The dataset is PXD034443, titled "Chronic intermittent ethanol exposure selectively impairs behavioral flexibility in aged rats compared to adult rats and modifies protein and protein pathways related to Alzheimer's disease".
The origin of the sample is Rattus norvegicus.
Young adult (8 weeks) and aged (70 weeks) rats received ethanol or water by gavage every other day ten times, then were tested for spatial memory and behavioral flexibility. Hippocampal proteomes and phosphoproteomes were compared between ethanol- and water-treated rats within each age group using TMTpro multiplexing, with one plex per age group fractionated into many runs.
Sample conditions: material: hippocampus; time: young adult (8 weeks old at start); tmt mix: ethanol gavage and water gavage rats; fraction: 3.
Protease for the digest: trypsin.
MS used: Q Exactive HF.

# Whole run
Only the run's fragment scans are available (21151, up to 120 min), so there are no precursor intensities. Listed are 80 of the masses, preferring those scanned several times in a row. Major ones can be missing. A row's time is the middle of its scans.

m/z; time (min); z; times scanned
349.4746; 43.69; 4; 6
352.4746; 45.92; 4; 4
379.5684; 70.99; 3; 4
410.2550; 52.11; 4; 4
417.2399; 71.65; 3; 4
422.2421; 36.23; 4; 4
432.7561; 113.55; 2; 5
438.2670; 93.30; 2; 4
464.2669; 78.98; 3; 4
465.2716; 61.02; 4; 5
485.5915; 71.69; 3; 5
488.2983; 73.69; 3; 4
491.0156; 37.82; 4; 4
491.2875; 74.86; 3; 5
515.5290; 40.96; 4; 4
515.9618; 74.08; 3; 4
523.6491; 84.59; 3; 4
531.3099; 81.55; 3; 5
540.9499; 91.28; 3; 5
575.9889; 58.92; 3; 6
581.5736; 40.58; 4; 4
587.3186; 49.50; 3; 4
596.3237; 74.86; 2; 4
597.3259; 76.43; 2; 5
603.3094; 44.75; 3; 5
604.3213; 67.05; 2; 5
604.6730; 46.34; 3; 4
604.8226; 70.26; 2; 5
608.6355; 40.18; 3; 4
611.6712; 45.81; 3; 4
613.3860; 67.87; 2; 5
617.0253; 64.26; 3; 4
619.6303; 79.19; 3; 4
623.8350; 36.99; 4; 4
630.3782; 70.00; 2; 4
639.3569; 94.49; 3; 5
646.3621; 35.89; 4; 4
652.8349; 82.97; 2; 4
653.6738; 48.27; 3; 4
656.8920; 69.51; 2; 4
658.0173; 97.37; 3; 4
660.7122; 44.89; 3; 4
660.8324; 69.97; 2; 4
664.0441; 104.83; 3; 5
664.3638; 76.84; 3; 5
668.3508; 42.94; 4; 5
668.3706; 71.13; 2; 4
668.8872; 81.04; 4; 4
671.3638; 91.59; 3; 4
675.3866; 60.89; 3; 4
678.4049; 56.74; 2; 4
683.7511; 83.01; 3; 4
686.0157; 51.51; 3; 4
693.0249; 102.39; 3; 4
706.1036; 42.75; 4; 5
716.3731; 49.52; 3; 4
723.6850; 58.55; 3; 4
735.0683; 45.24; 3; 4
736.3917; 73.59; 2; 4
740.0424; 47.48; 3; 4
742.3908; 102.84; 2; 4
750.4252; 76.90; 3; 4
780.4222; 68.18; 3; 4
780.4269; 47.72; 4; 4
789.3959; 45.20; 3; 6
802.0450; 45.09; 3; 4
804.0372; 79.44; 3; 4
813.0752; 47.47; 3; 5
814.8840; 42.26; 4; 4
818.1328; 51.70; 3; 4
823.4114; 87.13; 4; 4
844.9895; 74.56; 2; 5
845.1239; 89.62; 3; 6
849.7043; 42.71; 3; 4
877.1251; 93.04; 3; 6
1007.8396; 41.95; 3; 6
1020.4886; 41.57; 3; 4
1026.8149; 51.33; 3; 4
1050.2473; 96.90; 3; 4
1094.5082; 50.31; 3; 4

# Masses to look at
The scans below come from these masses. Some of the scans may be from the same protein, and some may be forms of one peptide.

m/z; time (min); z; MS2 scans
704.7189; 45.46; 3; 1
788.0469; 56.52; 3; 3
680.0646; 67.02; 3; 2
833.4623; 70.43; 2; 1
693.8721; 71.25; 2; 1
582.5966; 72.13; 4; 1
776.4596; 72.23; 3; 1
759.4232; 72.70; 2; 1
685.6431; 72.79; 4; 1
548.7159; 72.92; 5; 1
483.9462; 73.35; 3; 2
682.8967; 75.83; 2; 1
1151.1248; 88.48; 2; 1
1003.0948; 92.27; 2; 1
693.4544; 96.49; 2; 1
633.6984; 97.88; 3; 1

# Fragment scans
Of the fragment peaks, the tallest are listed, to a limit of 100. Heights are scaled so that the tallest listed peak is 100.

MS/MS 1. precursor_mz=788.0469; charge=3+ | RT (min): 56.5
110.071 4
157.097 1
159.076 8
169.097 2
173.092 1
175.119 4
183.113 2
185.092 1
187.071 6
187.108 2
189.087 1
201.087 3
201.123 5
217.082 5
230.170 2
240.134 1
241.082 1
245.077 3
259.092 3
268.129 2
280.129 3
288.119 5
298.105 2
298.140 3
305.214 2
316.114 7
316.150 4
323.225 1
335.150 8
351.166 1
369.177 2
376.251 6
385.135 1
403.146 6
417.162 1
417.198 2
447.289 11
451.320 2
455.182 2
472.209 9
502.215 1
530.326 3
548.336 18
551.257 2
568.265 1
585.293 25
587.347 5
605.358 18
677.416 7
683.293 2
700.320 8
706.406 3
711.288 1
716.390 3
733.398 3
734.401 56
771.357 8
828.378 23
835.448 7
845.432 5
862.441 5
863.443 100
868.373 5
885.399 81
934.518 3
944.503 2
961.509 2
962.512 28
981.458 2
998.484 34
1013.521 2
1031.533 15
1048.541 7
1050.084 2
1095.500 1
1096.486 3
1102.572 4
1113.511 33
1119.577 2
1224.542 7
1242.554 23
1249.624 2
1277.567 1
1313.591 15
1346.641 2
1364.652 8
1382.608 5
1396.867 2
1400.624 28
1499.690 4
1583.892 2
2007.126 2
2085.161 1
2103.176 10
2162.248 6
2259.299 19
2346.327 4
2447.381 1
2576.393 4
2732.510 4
Peak identities:
110.071: imm H
159.076: int(TG)
169.097: int(VS-H2O)
173.092: int(AT)
175.119: y1
187.071: int(GE)
187.108: int(VS)
201.087: int(AE)
217.082: int(ED-CO)
241.082: int(EE-H2O)
245.077: int(ED)
259.092: int(EE)
288.119: int(TGE)
298.105: int(GEE-H2O)
298.140: int(EVS-H2O)
305.214: whole tag
316.114: int(GEE)
316.150: int(EVS)
335.150: y2
376.251: b1
403.146: int(SAED)
417.162: int(TGEE)
447.289: b2
455.182: y3-NH3
472.209: y3
530.326: b3-H2O
548.336: b3
568.265: y4-NH3
585.293: y4
587.347: b4-H2O
605.358: b4
683.293: y5-NH3
700.320: y5
706.406: a5
716.390: b5-H2O
734.401: b5
771.357: y6
828.378: y7
835.448: a6
845.432: b6-H2O
863.443: b6
868.373: y8-NH3
885.399: y8
934.518: a7
944.503: b7-H2O
962.512: b7
981.458: y9-NH3
998.484: y9
1031.533: b8-H2O
1095.500: y10-H2O
1096.486: y10-NH3
1102.572: b9-H2O
1113.511: y10
1224.542: y11-H2O
1242.554: y11
1249.624: b10
1313.591: y12
1346.641: b11-H2O
1364.652: b11
1382.608: y13-H2O
1400.624: y13
1499.690: y14
Best hit: (tmtpro)-AATGEEVSAEDLGGADLHC(cam)R, probability 0.99
Source protein: Methylcrotonoyl-CoA carboxylase beta chain, mitochondrial (Mccc2, Q5XIT9)

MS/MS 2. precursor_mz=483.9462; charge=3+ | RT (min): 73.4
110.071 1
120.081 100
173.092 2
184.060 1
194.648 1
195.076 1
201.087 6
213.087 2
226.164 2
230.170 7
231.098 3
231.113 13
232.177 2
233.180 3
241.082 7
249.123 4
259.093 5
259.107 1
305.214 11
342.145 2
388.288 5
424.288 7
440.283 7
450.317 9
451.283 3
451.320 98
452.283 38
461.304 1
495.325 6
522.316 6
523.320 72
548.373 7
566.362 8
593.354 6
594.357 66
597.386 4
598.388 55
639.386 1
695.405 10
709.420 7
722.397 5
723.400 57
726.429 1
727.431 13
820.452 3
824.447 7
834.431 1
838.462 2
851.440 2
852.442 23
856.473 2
Peak identities:
120.081: imm F
173.092: int(AE-CO)
201.087: int(AE)
226.164: y1++
231.098: int(EE-CO)
241.082: int(EE-H2O)
259.093: int(EE)
305.214: whole tag
424.288: a1
451.320: y1
452.283: b1
495.325: a2
523.320: b2
566.362: a3
594.357: b3
598.388: y2
695.405: a4
709.420: y3-H2O
723.400: b4
727.431: y3
824.447: a5
834.431: b5-H2O
838.462: y4-H2O
852.442: b5
856.473: y4
Best hit: (tmtpro)-FAAEEFK(tmtpro), probability 0.99
Source protein: Ubiquitin-fold modifier 1 (Ufm1, Q5BJP3)

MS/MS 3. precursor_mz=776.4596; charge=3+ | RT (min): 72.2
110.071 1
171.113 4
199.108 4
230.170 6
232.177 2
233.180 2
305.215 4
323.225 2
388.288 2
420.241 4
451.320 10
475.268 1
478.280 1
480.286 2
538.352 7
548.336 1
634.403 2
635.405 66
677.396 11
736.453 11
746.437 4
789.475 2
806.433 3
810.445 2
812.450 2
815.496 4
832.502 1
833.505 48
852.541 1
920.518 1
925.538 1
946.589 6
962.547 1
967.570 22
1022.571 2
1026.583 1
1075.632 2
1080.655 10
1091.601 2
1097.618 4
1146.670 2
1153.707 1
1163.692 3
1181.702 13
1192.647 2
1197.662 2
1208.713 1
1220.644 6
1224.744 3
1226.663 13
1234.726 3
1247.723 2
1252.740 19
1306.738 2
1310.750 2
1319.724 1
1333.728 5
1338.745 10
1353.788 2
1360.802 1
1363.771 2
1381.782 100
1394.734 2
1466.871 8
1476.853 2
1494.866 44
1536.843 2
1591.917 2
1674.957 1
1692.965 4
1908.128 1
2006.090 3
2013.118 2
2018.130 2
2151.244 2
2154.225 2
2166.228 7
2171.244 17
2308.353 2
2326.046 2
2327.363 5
Peak identities:
171.113: int(PT-CO)
199.108: int(PT)
305.215: whole tag
420.241: b1
451.320: y1
538.352: y2
548.336: int(K(tmtpro)D)
635.405: y3
736.453: y4
815.496: y5-H2O
833.505: y5
852.541: b2
946.589: y6
967.570: b3
1075.632: y7
1080.655: b4
1146.670: y8
1153.707: a5
1163.692: b5-H2O
1181.702: b5
1224.744: a6
1234.726: b6-H2O
1247.723: y9
1252.740: b6
1353.788: a7
1360.802: y10
1363.771: b7-H2O
1381.782: b7
1466.871: a8
1476.853: b8-H2O
1494.866: b8
1591.917: b9
1674.957: b10-H2O
1692.965: b10
1908.128: y12
2327.363: precursor
Best hit: (tmtpro)-DK(tmtpro)DITAELPTPSK(tmtpro), probability 0.99
Source protein: Aftiphilin (Aftph, A0A8I5ZX25)

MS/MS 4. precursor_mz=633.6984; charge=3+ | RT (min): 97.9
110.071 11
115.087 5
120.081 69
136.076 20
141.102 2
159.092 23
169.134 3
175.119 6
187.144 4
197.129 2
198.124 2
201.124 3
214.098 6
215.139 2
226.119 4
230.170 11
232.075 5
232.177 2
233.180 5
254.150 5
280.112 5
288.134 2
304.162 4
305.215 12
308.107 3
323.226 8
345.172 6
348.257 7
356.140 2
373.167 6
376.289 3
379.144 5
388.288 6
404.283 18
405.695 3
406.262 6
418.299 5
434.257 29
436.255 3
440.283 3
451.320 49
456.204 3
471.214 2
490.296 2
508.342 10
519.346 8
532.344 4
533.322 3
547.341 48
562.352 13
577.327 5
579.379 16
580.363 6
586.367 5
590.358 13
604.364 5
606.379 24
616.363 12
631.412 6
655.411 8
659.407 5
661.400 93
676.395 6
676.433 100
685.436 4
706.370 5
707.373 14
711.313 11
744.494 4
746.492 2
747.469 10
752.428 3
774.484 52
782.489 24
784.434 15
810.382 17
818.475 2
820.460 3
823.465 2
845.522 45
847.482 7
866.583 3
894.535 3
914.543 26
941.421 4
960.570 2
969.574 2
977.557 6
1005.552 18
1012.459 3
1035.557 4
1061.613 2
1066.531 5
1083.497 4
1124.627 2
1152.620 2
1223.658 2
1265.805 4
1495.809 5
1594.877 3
Peak identities:
120.081: imm F
159.092: imm W
198.124: int(PQ-CO)
226.119: int(PQ)
232.075: int(AC(cam))
280.112: int(C(cam)F-CO)
305.215: whole tag
308.107: int(C(cam)F)
376.289: a1
379.144: int(AC(cam)F)
404.283: b1
451.320: y1
562.352: y2-NH3
579.379: y2
590.358: b2
659.407: y3-NH3
661.400: b3
676.433: y3
746.492: a4
747.469: y4
774.484: b4
845.522: b5
894.535: y5
977.557: a6
1005.552: b6
1124.627: a7
1152.620: b7
1223.658: b8
1495.809: y10
Best hit: (tmtpro)-VWAIAC(cam)FAPQK(tmtpro), probability 0.99
Source protein: Protein argonaute-1 (Ago1, A0A8I5Y871)

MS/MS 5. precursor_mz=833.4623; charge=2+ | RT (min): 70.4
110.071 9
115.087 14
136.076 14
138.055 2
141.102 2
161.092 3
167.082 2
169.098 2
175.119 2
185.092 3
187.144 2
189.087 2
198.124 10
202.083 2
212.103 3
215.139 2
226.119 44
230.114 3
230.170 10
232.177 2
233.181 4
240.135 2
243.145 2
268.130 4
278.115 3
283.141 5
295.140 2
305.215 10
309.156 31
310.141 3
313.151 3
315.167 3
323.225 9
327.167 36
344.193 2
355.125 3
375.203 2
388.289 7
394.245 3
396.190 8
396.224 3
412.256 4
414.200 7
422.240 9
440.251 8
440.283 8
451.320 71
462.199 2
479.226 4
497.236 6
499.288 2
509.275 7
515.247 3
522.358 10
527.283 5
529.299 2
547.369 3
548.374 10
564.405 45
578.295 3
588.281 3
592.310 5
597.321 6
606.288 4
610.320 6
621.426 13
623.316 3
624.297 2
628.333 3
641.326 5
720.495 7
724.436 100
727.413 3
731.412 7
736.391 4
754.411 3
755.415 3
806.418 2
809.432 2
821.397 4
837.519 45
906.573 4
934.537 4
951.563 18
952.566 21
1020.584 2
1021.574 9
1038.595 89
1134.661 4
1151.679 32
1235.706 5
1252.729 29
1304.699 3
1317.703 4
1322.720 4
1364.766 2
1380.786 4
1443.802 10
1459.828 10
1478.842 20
Peak identities:
161.092: a2
167.082: int(SP-H2O)
185.092: int(SP)
187.144: int(TL-CO)
189.087: b2
198.124: int(PQ-CO)
202.083: int(SN)
212.103: int(QT-H2O)
215.139: int(TL)
226.119: int(PQ)
230.114: int(QT)
268.130: b3-H2O
295.140: int(SPQ-H2O)
305.215: whole tag
309.156: int(PQT-H2O)
313.151: int(SPQ)
315.167: int(LSN)
327.167: int(PQT)
396.190: b4-H2O
414.200: b4
440.251: int(PQTL)
451.320: y1
497.236: b5-H2O
515.247: b5
527.283: int(PQTLS)
564.405: y2
610.320: b6-H2O
628.333: b6
641.326: int(PQTLSN)
724.436: y3
837.519: y4
934.537: y5-NH3
951.563: y5
952.566: y5 isotope
1020.584: y6-H2O
1021.574: y6-NH3
1038.595: y6
1134.661: y7-NH3
1151.679: y7
1235.706: y8-NH3
1252.729: y8
1380.786: y9
1459.828: y10-H2O
Best hit: TSPQTLSNLC(cam)LK(tmtpro), probability 0.99
Source protein: Protein argonaute-1 (Ago1, A0A8I5Y871)

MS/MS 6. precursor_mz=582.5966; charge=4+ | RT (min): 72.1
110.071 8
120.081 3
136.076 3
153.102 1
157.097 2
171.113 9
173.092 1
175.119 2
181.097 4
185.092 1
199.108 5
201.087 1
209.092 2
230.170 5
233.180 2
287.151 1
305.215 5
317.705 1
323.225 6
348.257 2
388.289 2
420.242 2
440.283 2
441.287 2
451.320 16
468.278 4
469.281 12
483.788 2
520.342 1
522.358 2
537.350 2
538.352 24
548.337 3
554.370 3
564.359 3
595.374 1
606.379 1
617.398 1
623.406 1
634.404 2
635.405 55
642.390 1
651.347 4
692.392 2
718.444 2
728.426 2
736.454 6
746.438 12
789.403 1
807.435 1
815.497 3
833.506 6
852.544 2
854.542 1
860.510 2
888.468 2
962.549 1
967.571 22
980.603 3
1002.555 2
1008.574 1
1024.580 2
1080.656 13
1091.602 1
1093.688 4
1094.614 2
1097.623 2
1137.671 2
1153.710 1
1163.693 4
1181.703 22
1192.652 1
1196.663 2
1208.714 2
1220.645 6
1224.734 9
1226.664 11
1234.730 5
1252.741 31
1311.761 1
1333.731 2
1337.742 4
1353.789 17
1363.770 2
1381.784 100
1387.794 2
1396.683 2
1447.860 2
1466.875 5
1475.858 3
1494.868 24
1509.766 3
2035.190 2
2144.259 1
Same neutral mass as scan 3, at another charge and at about the same time. The peaks in common include scan 3's b6, b7, b8, y1, y2, y3, y4 and y5.
Peak identities:
157.097: int(PS-CO)
171.113: int(PT-CO)
173.092: int(TA)
181.097: int(PT-H2O)
185.092: int(PS)
199.108: int(PT)
201.087: int(AE)
305.215: whole tag
420.242: b1
451.320: y1
520.342: y2-H2O
538.352: y2
548.337: int(K(tmtpro)D)
617.398: y3-H2O
635.405: y3
718.444: y4-H2O
736.454: y4
815.497: y5-H2O
833.506: y5
852.544: b2
967.571: b3
1080.656: b4
1153.710: a5
1163.693: b5-H2O
1181.703: b5
1234.730: b6-H2O
1252.741: b6
1353.789: a7
1363.770: b7-H2O
1381.784: b7
1466.875: a8
1494.868: b8
Best hit: (tmtpro)-DK(tmtpro)DITAELPTPSK(tmtpro), probability 0.99
Source protein: Aftiphilin (Aftph, A0A8I5ZX25)

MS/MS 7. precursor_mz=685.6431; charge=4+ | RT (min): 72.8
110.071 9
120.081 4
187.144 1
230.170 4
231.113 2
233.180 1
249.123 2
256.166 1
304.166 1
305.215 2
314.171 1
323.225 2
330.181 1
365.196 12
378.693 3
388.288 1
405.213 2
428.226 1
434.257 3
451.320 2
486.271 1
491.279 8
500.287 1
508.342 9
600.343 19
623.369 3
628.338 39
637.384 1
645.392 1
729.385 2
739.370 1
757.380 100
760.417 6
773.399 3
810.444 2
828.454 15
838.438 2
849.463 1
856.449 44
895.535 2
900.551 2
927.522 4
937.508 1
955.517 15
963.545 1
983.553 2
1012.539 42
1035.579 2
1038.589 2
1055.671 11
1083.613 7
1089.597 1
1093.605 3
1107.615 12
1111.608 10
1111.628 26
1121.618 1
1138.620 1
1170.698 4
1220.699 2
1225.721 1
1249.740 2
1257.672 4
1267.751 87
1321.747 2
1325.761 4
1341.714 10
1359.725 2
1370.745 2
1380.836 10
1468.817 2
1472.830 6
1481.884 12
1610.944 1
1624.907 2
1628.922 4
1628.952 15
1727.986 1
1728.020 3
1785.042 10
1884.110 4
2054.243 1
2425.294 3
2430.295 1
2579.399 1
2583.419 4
Peak identities:
110.071: imm H
120.081: imm F
231.113: int(FT-H2O)
249.123: int(FT)
256.166: int(VVG)
304.166: int(GVF)
305.215: whole tag
405.213: int(GVFT)
434.257: b1
451.320: y1
491.279: b2
508.342: y2
600.343: a3
623.369: y3
628.338: b3
645.392: int(PDK(tmtpro))
729.385: a4
739.370: b4-H2O
757.380: b4
760.417: int(PDK(tmtpro)D)
828.454: a5
838.438: b5-H2O
856.449: b5
927.522: a6
937.508: b6-H2O
955.517: b6
1012.539: b7
1055.671: y4
1083.613: a8
1093.605: b8-H2O
1107.615: b15-H2O++
1111.608: b8
1170.698: y5
1249.740: y6-H2O
1267.751: y6
1341.714: b10-H2O
1359.725: b10
1380.836: y7
1481.884: y8
1610.944: y9-H2O
1628.952: y9
1728.020: y10
1785.042: y11
1884.110: y12
Best hit: (tmtpro)-EGHEVVGVFTIPDK(tmtpro)DGK(tmtpro), probability 0.99
Source protein: Cytosolic 10-formyltetrahydrofolate dehydrogenase (Aldh1l1, P28037)

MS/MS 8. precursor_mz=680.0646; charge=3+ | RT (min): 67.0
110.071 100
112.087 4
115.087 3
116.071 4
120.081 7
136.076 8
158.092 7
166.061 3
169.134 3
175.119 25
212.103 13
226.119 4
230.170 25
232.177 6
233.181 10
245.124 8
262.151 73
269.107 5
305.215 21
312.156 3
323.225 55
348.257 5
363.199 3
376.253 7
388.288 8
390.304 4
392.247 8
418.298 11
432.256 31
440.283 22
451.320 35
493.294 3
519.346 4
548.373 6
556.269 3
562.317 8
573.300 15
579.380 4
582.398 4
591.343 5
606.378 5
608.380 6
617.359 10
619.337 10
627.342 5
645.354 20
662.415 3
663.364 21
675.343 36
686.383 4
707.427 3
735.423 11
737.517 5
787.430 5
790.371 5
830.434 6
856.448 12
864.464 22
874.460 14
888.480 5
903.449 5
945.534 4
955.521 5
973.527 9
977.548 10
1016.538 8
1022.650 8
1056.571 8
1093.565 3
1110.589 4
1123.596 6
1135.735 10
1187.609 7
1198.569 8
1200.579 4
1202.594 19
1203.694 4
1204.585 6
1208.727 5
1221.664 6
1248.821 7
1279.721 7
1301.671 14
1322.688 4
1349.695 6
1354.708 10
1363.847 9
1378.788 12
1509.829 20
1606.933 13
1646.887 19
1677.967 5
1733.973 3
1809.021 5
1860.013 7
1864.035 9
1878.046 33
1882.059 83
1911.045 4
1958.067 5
Peak identities:
112.087: imm R-NH3
158.092: y1-NH3
175.119: y1
245.124: y2-NH3
262.151: y2
305.215: whole tag
432.256: y4
573.300: y10++
675.343: y6
737.517: b1
790.371: y7
903.449: y8
1016.538: y9
1022.650: b4
1135.735: b5
1202.594: y11
1248.821: b6
1301.671: y12
1363.847: b7
1606.933: b9
1677.967: b10
Best hit: (tmtpro)-K(tmtpro)VGELLDQDAVSR, probability 0.99
Source protein: ADP-ribosylhydrolase ARH3 (Adprs, F7FP45)

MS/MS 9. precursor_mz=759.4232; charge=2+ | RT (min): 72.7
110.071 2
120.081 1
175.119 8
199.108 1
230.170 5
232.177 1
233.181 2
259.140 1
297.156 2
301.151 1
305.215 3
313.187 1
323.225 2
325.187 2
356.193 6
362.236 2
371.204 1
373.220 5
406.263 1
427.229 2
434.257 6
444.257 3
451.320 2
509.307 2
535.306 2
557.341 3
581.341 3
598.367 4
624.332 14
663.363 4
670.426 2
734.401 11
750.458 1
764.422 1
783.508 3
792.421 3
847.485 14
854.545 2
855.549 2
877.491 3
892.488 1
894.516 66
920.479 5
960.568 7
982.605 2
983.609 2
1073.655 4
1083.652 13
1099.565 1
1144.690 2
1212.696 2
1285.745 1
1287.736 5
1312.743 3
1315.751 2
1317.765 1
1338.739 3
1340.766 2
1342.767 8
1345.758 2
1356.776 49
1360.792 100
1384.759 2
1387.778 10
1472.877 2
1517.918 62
Peak identities:
120.081: imm F
175.119: y1
297.156: int(PAQ)
305.215: whole tag
325.187: int(PLN)
362.236: b1
371.204: y3-NH3
509.307: b2
581.341: y5-NH3
598.367: y5
624.332: b3
764.422: a5
792.421: b5
877.491: y8-NH3
892.488: a6
894.516: y8
920.479: b6
Best hit: (tmtpro)-GFDPAQPLNVR, probability 0.99
Source protein: Nucleoporin 160 (Nup160, D3ZBL6)

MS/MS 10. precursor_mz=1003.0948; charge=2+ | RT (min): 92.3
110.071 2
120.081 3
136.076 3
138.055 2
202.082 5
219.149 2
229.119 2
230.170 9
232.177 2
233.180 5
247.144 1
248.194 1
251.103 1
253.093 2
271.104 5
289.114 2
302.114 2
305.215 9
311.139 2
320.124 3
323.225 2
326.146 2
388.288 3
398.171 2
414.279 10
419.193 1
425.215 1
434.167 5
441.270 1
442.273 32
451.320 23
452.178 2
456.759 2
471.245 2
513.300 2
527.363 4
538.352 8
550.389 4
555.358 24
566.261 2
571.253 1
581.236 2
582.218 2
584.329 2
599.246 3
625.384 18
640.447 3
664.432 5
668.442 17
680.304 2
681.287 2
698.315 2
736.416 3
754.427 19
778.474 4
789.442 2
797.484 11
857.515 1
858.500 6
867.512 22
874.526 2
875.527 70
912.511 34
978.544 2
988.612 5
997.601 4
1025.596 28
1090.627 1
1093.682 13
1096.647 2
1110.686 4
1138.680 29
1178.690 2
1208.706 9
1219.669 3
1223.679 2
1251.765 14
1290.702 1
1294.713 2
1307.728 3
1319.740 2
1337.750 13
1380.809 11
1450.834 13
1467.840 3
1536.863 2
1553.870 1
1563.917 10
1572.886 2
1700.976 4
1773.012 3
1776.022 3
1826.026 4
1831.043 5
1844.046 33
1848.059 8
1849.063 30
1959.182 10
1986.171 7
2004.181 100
Peak identities:
110.071: imm H
229.119: int(DL)
305.215: whole tag
414.279: a1
442.273: b1
451.320: y1
471.245: int(LIED)
513.300: b6++
527.363: a2
538.352: y2
555.358: b2
625.384: y3
640.447: a3
668.442: b3
736.416: y4-H2O
754.427: y4
797.484: b4
867.512: y5
912.511: b5
997.601: a6
1025.596: b6
1093.682: y7
1110.686: a7
1138.680: b7
1208.706: y8
1251.765: b8
1319.740: y9-H2O
1337.750: y9
1380.809: b9
1450.834: y10
1467.840: b10
1536.863: b11-H2O
1563.917: y11
Best hit: (tmtpro)-HLIEDLIIESSK(tmtpro), probability 0.99
Source protein: Dematin actin binding protein (Dmtn, A0A8I6AT61)

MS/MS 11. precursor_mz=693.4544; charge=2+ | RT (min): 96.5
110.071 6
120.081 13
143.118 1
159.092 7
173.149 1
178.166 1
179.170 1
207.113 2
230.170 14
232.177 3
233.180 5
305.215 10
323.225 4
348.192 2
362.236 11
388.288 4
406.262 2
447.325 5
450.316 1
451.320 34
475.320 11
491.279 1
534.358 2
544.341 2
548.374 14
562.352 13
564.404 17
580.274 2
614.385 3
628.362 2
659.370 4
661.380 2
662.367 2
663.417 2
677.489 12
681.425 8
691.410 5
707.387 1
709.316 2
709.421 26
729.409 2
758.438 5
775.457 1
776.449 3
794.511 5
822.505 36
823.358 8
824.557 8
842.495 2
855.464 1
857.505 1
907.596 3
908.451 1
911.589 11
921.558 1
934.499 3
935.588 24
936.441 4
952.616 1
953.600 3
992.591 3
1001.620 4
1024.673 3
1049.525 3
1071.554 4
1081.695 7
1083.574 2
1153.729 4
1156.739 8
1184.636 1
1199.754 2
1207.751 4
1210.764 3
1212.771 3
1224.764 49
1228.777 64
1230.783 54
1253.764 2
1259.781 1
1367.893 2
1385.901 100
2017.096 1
Peak identities:
120.081: imm F
305.215: whole tag
348.192: int(LSF)
362.236: b1
447.325: a2
451.320: y1
475.320: b2
534.358: a3
544.341: b3-H2O
562.352: b3
564.404: y2
677.489: y3
681.425: a4
691.410: b4-H2O
709.421: b4
794.511: a5
822.505: b5
824.557: y4
907.596: a6
911.589: y5
935.588: b6
1024.673: y6
1385.901: precursor
Best hit: (tmtpro)-GLSFLLK(tmtpro), probability 0.90; (tmtpro)-GISFIIK(tmtpro), probability 0.10
The sequence fits with Ile and with Leu.
Source protein: Phosphatidylinositol 3,4,5-trisphosphate-dependent Rac exchanger 1 protein (Prex1, A0A8I6GLR6)

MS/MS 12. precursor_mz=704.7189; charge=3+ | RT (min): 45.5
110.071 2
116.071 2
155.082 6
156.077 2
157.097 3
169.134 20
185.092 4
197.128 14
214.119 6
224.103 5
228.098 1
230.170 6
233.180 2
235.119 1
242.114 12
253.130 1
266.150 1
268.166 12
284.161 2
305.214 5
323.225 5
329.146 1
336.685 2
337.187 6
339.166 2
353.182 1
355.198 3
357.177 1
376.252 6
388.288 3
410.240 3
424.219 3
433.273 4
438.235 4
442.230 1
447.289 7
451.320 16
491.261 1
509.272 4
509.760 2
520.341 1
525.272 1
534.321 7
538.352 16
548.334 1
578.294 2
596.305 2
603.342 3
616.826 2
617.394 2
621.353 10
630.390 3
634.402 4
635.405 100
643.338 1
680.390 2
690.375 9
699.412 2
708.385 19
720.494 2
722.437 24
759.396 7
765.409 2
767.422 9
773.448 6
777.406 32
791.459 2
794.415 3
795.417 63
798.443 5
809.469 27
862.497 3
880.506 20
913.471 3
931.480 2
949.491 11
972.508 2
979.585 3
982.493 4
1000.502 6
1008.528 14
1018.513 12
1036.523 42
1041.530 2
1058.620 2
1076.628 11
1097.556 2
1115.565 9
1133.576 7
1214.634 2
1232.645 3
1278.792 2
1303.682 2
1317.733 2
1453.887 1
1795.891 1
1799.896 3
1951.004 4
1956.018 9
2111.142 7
Peak identities:
155.082: int(PG)
157.097: int(SP-CO)
169.134: int(PV-CO)
185.092: int(SP)
197.128: int(PV)
224.103: int(SPG-H2O)
242.114: int(SPG)
266.150: int(SPV-H2O)
268.166: int(PVA)
284.161: int(SPV)
305.214: whole tag
329.146: int(SSPG)
339.166: int(PGSP)
355.198: int(SPVA)
376.252: b1
438.235: int(PGSPV)
442.230: int(PVASS)
447.289: b2
451.320: y1
509.272: int(PGSPVA)
520.341: y2-H2O
534.321: b3
538.352: y2
603.342: b4-H2O
617.394: y3-H2O
621.353: b4
635.405: y3
680.390: a5
690.375: b5-H2O
708.385: b5
722.437: y4
767.422: a6
777.406: b6-H2O
791.459: y5-H2O
795.417: b6
809.469: y5
862.497: y6-H2O
880.506: y6
931.480: b8-H2O
949.491: b8
1008.528: a9
1018.513: b9-H2O
1036.523: b9
1058.620: y8-H2O
1076.628: y8
1115.565: b10-H2O
1133.576: b10
1214.634: b11-H2O
1232.645: b11
1303.682: b12
1317.733: y11
Best hit: (tmtpro)-AASSSSPGSPVASSPSK(tmtpro), probability 0.99
Source protein: Golgi brefeldin A resistant guanine nucleotide exchange factor 1 (Gbf1, F1M8X9)

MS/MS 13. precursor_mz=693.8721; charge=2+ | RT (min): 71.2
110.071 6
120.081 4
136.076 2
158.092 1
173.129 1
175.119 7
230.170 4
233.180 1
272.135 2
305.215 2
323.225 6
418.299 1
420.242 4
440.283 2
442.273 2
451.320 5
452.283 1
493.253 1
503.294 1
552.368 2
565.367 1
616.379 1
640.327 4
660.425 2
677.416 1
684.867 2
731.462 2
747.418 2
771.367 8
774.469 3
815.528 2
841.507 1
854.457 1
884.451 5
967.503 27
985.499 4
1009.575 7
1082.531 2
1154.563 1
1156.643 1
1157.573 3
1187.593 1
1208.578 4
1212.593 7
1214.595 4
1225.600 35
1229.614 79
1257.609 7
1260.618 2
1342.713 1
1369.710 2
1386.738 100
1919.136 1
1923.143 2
Peak identities:
136.076: imm Y
158.092: y1-NH3
175.119: y1
272.135: y2-NH3
305.215: whole tag
420.242: b1
503.294: y4
616.379: y5
640.327: b3
684.867: precursor-H2O++
747.418: y6
771.367: b4
884.451: b5
967.503: y8
985.499: b6
1386.738: precursor
Best hit: (tmtpro)-DGYMLTLNR, probability 0.99
Source protein: Fetuin-B (Fetub, Q9QX79)

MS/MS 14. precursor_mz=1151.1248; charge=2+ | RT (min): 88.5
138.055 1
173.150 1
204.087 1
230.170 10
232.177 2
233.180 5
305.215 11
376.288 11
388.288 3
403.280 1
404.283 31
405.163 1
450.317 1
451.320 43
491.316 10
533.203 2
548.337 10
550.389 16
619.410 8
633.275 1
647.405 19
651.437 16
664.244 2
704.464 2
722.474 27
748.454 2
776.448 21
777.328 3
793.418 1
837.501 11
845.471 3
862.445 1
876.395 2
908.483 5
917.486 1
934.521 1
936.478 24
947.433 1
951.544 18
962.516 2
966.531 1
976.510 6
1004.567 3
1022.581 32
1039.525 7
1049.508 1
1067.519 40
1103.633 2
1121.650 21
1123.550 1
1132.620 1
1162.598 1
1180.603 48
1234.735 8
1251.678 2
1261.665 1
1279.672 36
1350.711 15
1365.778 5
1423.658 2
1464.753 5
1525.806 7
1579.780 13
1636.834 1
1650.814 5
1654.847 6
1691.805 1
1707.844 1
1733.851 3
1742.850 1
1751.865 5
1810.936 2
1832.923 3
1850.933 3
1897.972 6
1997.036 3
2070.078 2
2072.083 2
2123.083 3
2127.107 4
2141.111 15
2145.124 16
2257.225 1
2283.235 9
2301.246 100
Peak identities:
305.215: whole tag
376.288: a1
404.283: b1
405.163: int(C(cam)MI)
451.320: y1
491.316: b2
548.337: b3
550.389: y2
619.410: a4
647.405: b4
651.437: y3
704.464: y4-H2O
722.474: y4
748.454: a5
776.448: b5
837.501: y5
908.483: a6
934.521: y6-NH3
936.478: b6
951.544: y6
1004.567: y7-H2O
1022.581: y7
1039.525: a7
1049.508: b7-H2O
1067.519: b7
1103.633: y8-H2O
1121.650: y8
1162.598: b8-H2O
1180.603: b8
1234.735: y9
1251.678: a9
1261.665: b9-H2O
1279.672: b9
1350.711: b10
1365.778: y10
1464.753: b11
1525.806: y11
1579.780: b12
1636.834: y12-H2O
1650.814: b13
1654.847: y12
1733.851: b14-H2O
1751.865: b14
1810.936: y14
1832.923: b15-H2O
1850.933: b15
1897.972: y15
2301.246: precursor
Best hit: (tmtpro)-VSGVEC(cam)MIVANDATVK(tmtpro), probability 0.99
Source protein: Methylcrotonoyl-CoA carboxylase beta chain, mitochondrial (Mccc2, Q5XIT9)

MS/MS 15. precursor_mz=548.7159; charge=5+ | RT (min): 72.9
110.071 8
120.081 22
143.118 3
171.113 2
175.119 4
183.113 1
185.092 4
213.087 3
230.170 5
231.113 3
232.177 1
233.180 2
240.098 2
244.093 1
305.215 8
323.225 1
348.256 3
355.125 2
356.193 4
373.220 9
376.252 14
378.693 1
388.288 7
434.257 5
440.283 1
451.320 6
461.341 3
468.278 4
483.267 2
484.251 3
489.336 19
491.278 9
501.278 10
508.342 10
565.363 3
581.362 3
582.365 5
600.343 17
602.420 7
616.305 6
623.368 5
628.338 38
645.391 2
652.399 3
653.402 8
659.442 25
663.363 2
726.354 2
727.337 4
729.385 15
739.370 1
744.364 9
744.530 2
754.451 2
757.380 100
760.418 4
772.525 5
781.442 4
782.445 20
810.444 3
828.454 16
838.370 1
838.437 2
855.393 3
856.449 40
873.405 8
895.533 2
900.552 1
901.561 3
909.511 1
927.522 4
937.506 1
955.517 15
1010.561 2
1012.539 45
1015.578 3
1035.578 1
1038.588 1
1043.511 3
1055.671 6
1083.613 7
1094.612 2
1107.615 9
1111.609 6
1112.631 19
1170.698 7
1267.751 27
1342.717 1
The same neutral mass as scan 7, at another charge and at about the same time. Shared peaks include that scan's b7, b8, y1, y2, y3, y4, y5 and y6.
Peak identities:
110.071: imm H
120.081: imm F
185.092: int(PD-CO)
213.087: int(PD)
305.215: whole tag
434.257: b1
451.320: y1
491.278: b2
508.342: y2
600.343: a3
623.368: y3
628.338: b3
645.391: int(PDK(tmtpro))
663.363: int(DK(tmtpro)D)
729.385: a4
739.370: b4-H2O
757.380: b4
760.418: int(PDK(tmtpro)D)
828.454: a5
838.437: b5-H2O
856.449: b5
927.522: a6
937.506: b6-H2O
955.517: b6
1012.539: b7
1055.671: y4
1083.613: a8
1107.615: b15-H2O++
1111.609: b8
1170.698: y5
1267.751: y6
Best hit: (tmtpro)-EGHEVVGVFTIPDK(tmtpro)DGK(tmtpro), probability 0.99
Source protein: Cytosolic 10-formyltetrahydrofolate dehydrogenase (Aldh1l1, P28037)

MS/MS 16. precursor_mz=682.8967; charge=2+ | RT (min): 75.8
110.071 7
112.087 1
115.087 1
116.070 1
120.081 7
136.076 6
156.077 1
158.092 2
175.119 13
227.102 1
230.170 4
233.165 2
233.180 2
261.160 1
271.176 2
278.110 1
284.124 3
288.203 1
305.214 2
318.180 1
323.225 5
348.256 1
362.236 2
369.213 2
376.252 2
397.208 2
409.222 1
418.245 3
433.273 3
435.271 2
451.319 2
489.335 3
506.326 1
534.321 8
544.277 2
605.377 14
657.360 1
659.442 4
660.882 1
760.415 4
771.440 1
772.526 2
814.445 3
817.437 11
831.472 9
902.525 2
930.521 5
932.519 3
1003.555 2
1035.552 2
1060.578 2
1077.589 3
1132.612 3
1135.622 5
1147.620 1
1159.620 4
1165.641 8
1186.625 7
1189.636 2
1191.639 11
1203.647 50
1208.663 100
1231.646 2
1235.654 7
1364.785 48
Peak identities:
112.087: imm R-NH3
120.081: imm F
158.092: y1-NH3
175.119: y1
271.176: y2-NH3
284.124: int(PEG)
288.203: y2
305.214: whole tag
318.180: int(GIF)
362.236: b1
397.208: int(PEGI)
418.245: y3-NH3
433.273: b2
435.271: y3
506.326: a3
534.321: b3
544.277: int(PEGIF)
605.377: y5
657.360: int(PEGIFL)
760.415: b5
814.445: y7-NH3
817.437: b6
831.472: y7
902.525: a7
930.521: b7
932.519: y8
1003.555: y9
1077.589: b8
1364.785: precursor
Best hit: (tmtpro)-GATPEGIFLR, probability 0.99
Source protein: Golgi brefeldin A resistant guanine nucleotide exchange factor 1 (Gbf1, F1M8X9)

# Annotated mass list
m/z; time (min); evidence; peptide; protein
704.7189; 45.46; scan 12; (tmtpro)-AASSSSPGSPVASSPSK(tmtpro); Gbf1
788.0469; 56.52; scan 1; (tmtpro)-AATGEEVSAEDLGGADLHC(cam)R; Mccc2
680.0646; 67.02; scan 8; (tmtpro)-K(tmtpro)VGELLDQDAVSR; Adprs
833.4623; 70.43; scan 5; TSPQTLSNLC(cam)LK(tmtpro); Ago1
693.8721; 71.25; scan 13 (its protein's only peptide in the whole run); (tmtpro)-DGYMLTLNR; Fetub (rests on one peptide)
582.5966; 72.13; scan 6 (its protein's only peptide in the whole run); (tmtpro)-DK(tmtpro)DITAELPTPSK(tmtpro); Aftph (rests on one peptide)
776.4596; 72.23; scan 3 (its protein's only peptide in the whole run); (tmtpro)-DK(tmtpro)DITAELPTPSK(tmtpro); Aftph (rests on one peptide)
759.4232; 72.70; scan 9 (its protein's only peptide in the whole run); (tmtpro)-GFDPAQPLNVR; Nup160 (rests on one peptide)
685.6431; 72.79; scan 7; (tmtpro)-EGHEVVGVFTIPDK(tmtpro)DGK(tmtpro); Aldh1l1
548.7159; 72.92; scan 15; (tmtpro)-EGHEVVGVFTIPDK(tmtpro)DGK(tmtpro); Aldh1l1
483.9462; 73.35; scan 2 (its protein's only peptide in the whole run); (tmtpro)-FAAEEFK(tmtpro); Ufm1 (rests on one peptide)
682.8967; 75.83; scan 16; (tmtpro)-GATPEGIFLR; Gbf1
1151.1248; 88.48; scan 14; (tmtpro)-VSGVEC(cam)MIVANDATVK(tmtpro); Mccc2
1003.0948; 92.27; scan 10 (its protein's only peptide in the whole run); (tmtpro)-HLIEDLIIESSK(tmtpro); Dmtn (rests on one peptide)
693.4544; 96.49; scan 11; (tmtpro)-GLSFLLK(tmtpro); Prex1
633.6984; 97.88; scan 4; (tmtpro)-VWAIAC(cam)FAPQK(tmtpro); Ago1

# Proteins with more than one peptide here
- Scans 1 and 14: 2 peptides of Methylcrotonoyl-CoA carboxylase beta chain, mitochondrial (Mccc2, Q5XIT9). These scans cover residues 126-141 and 249-268 of its 563 residues.
- Scans 4 and 5: 2 peptides of Protein argonaute-1 (Ago1, A0A8I5Y871). These scans cover residues 459-469 and 564-575 of its 868 residues.
- Scans 12 and 16: 2 peptides of Golgi brefeldin A resistant guanine nucleotide exchange factor 1 (Gbf1, F1M8X9). These scans cover residues 908-917 and 1779-1795 of its 1862 residues.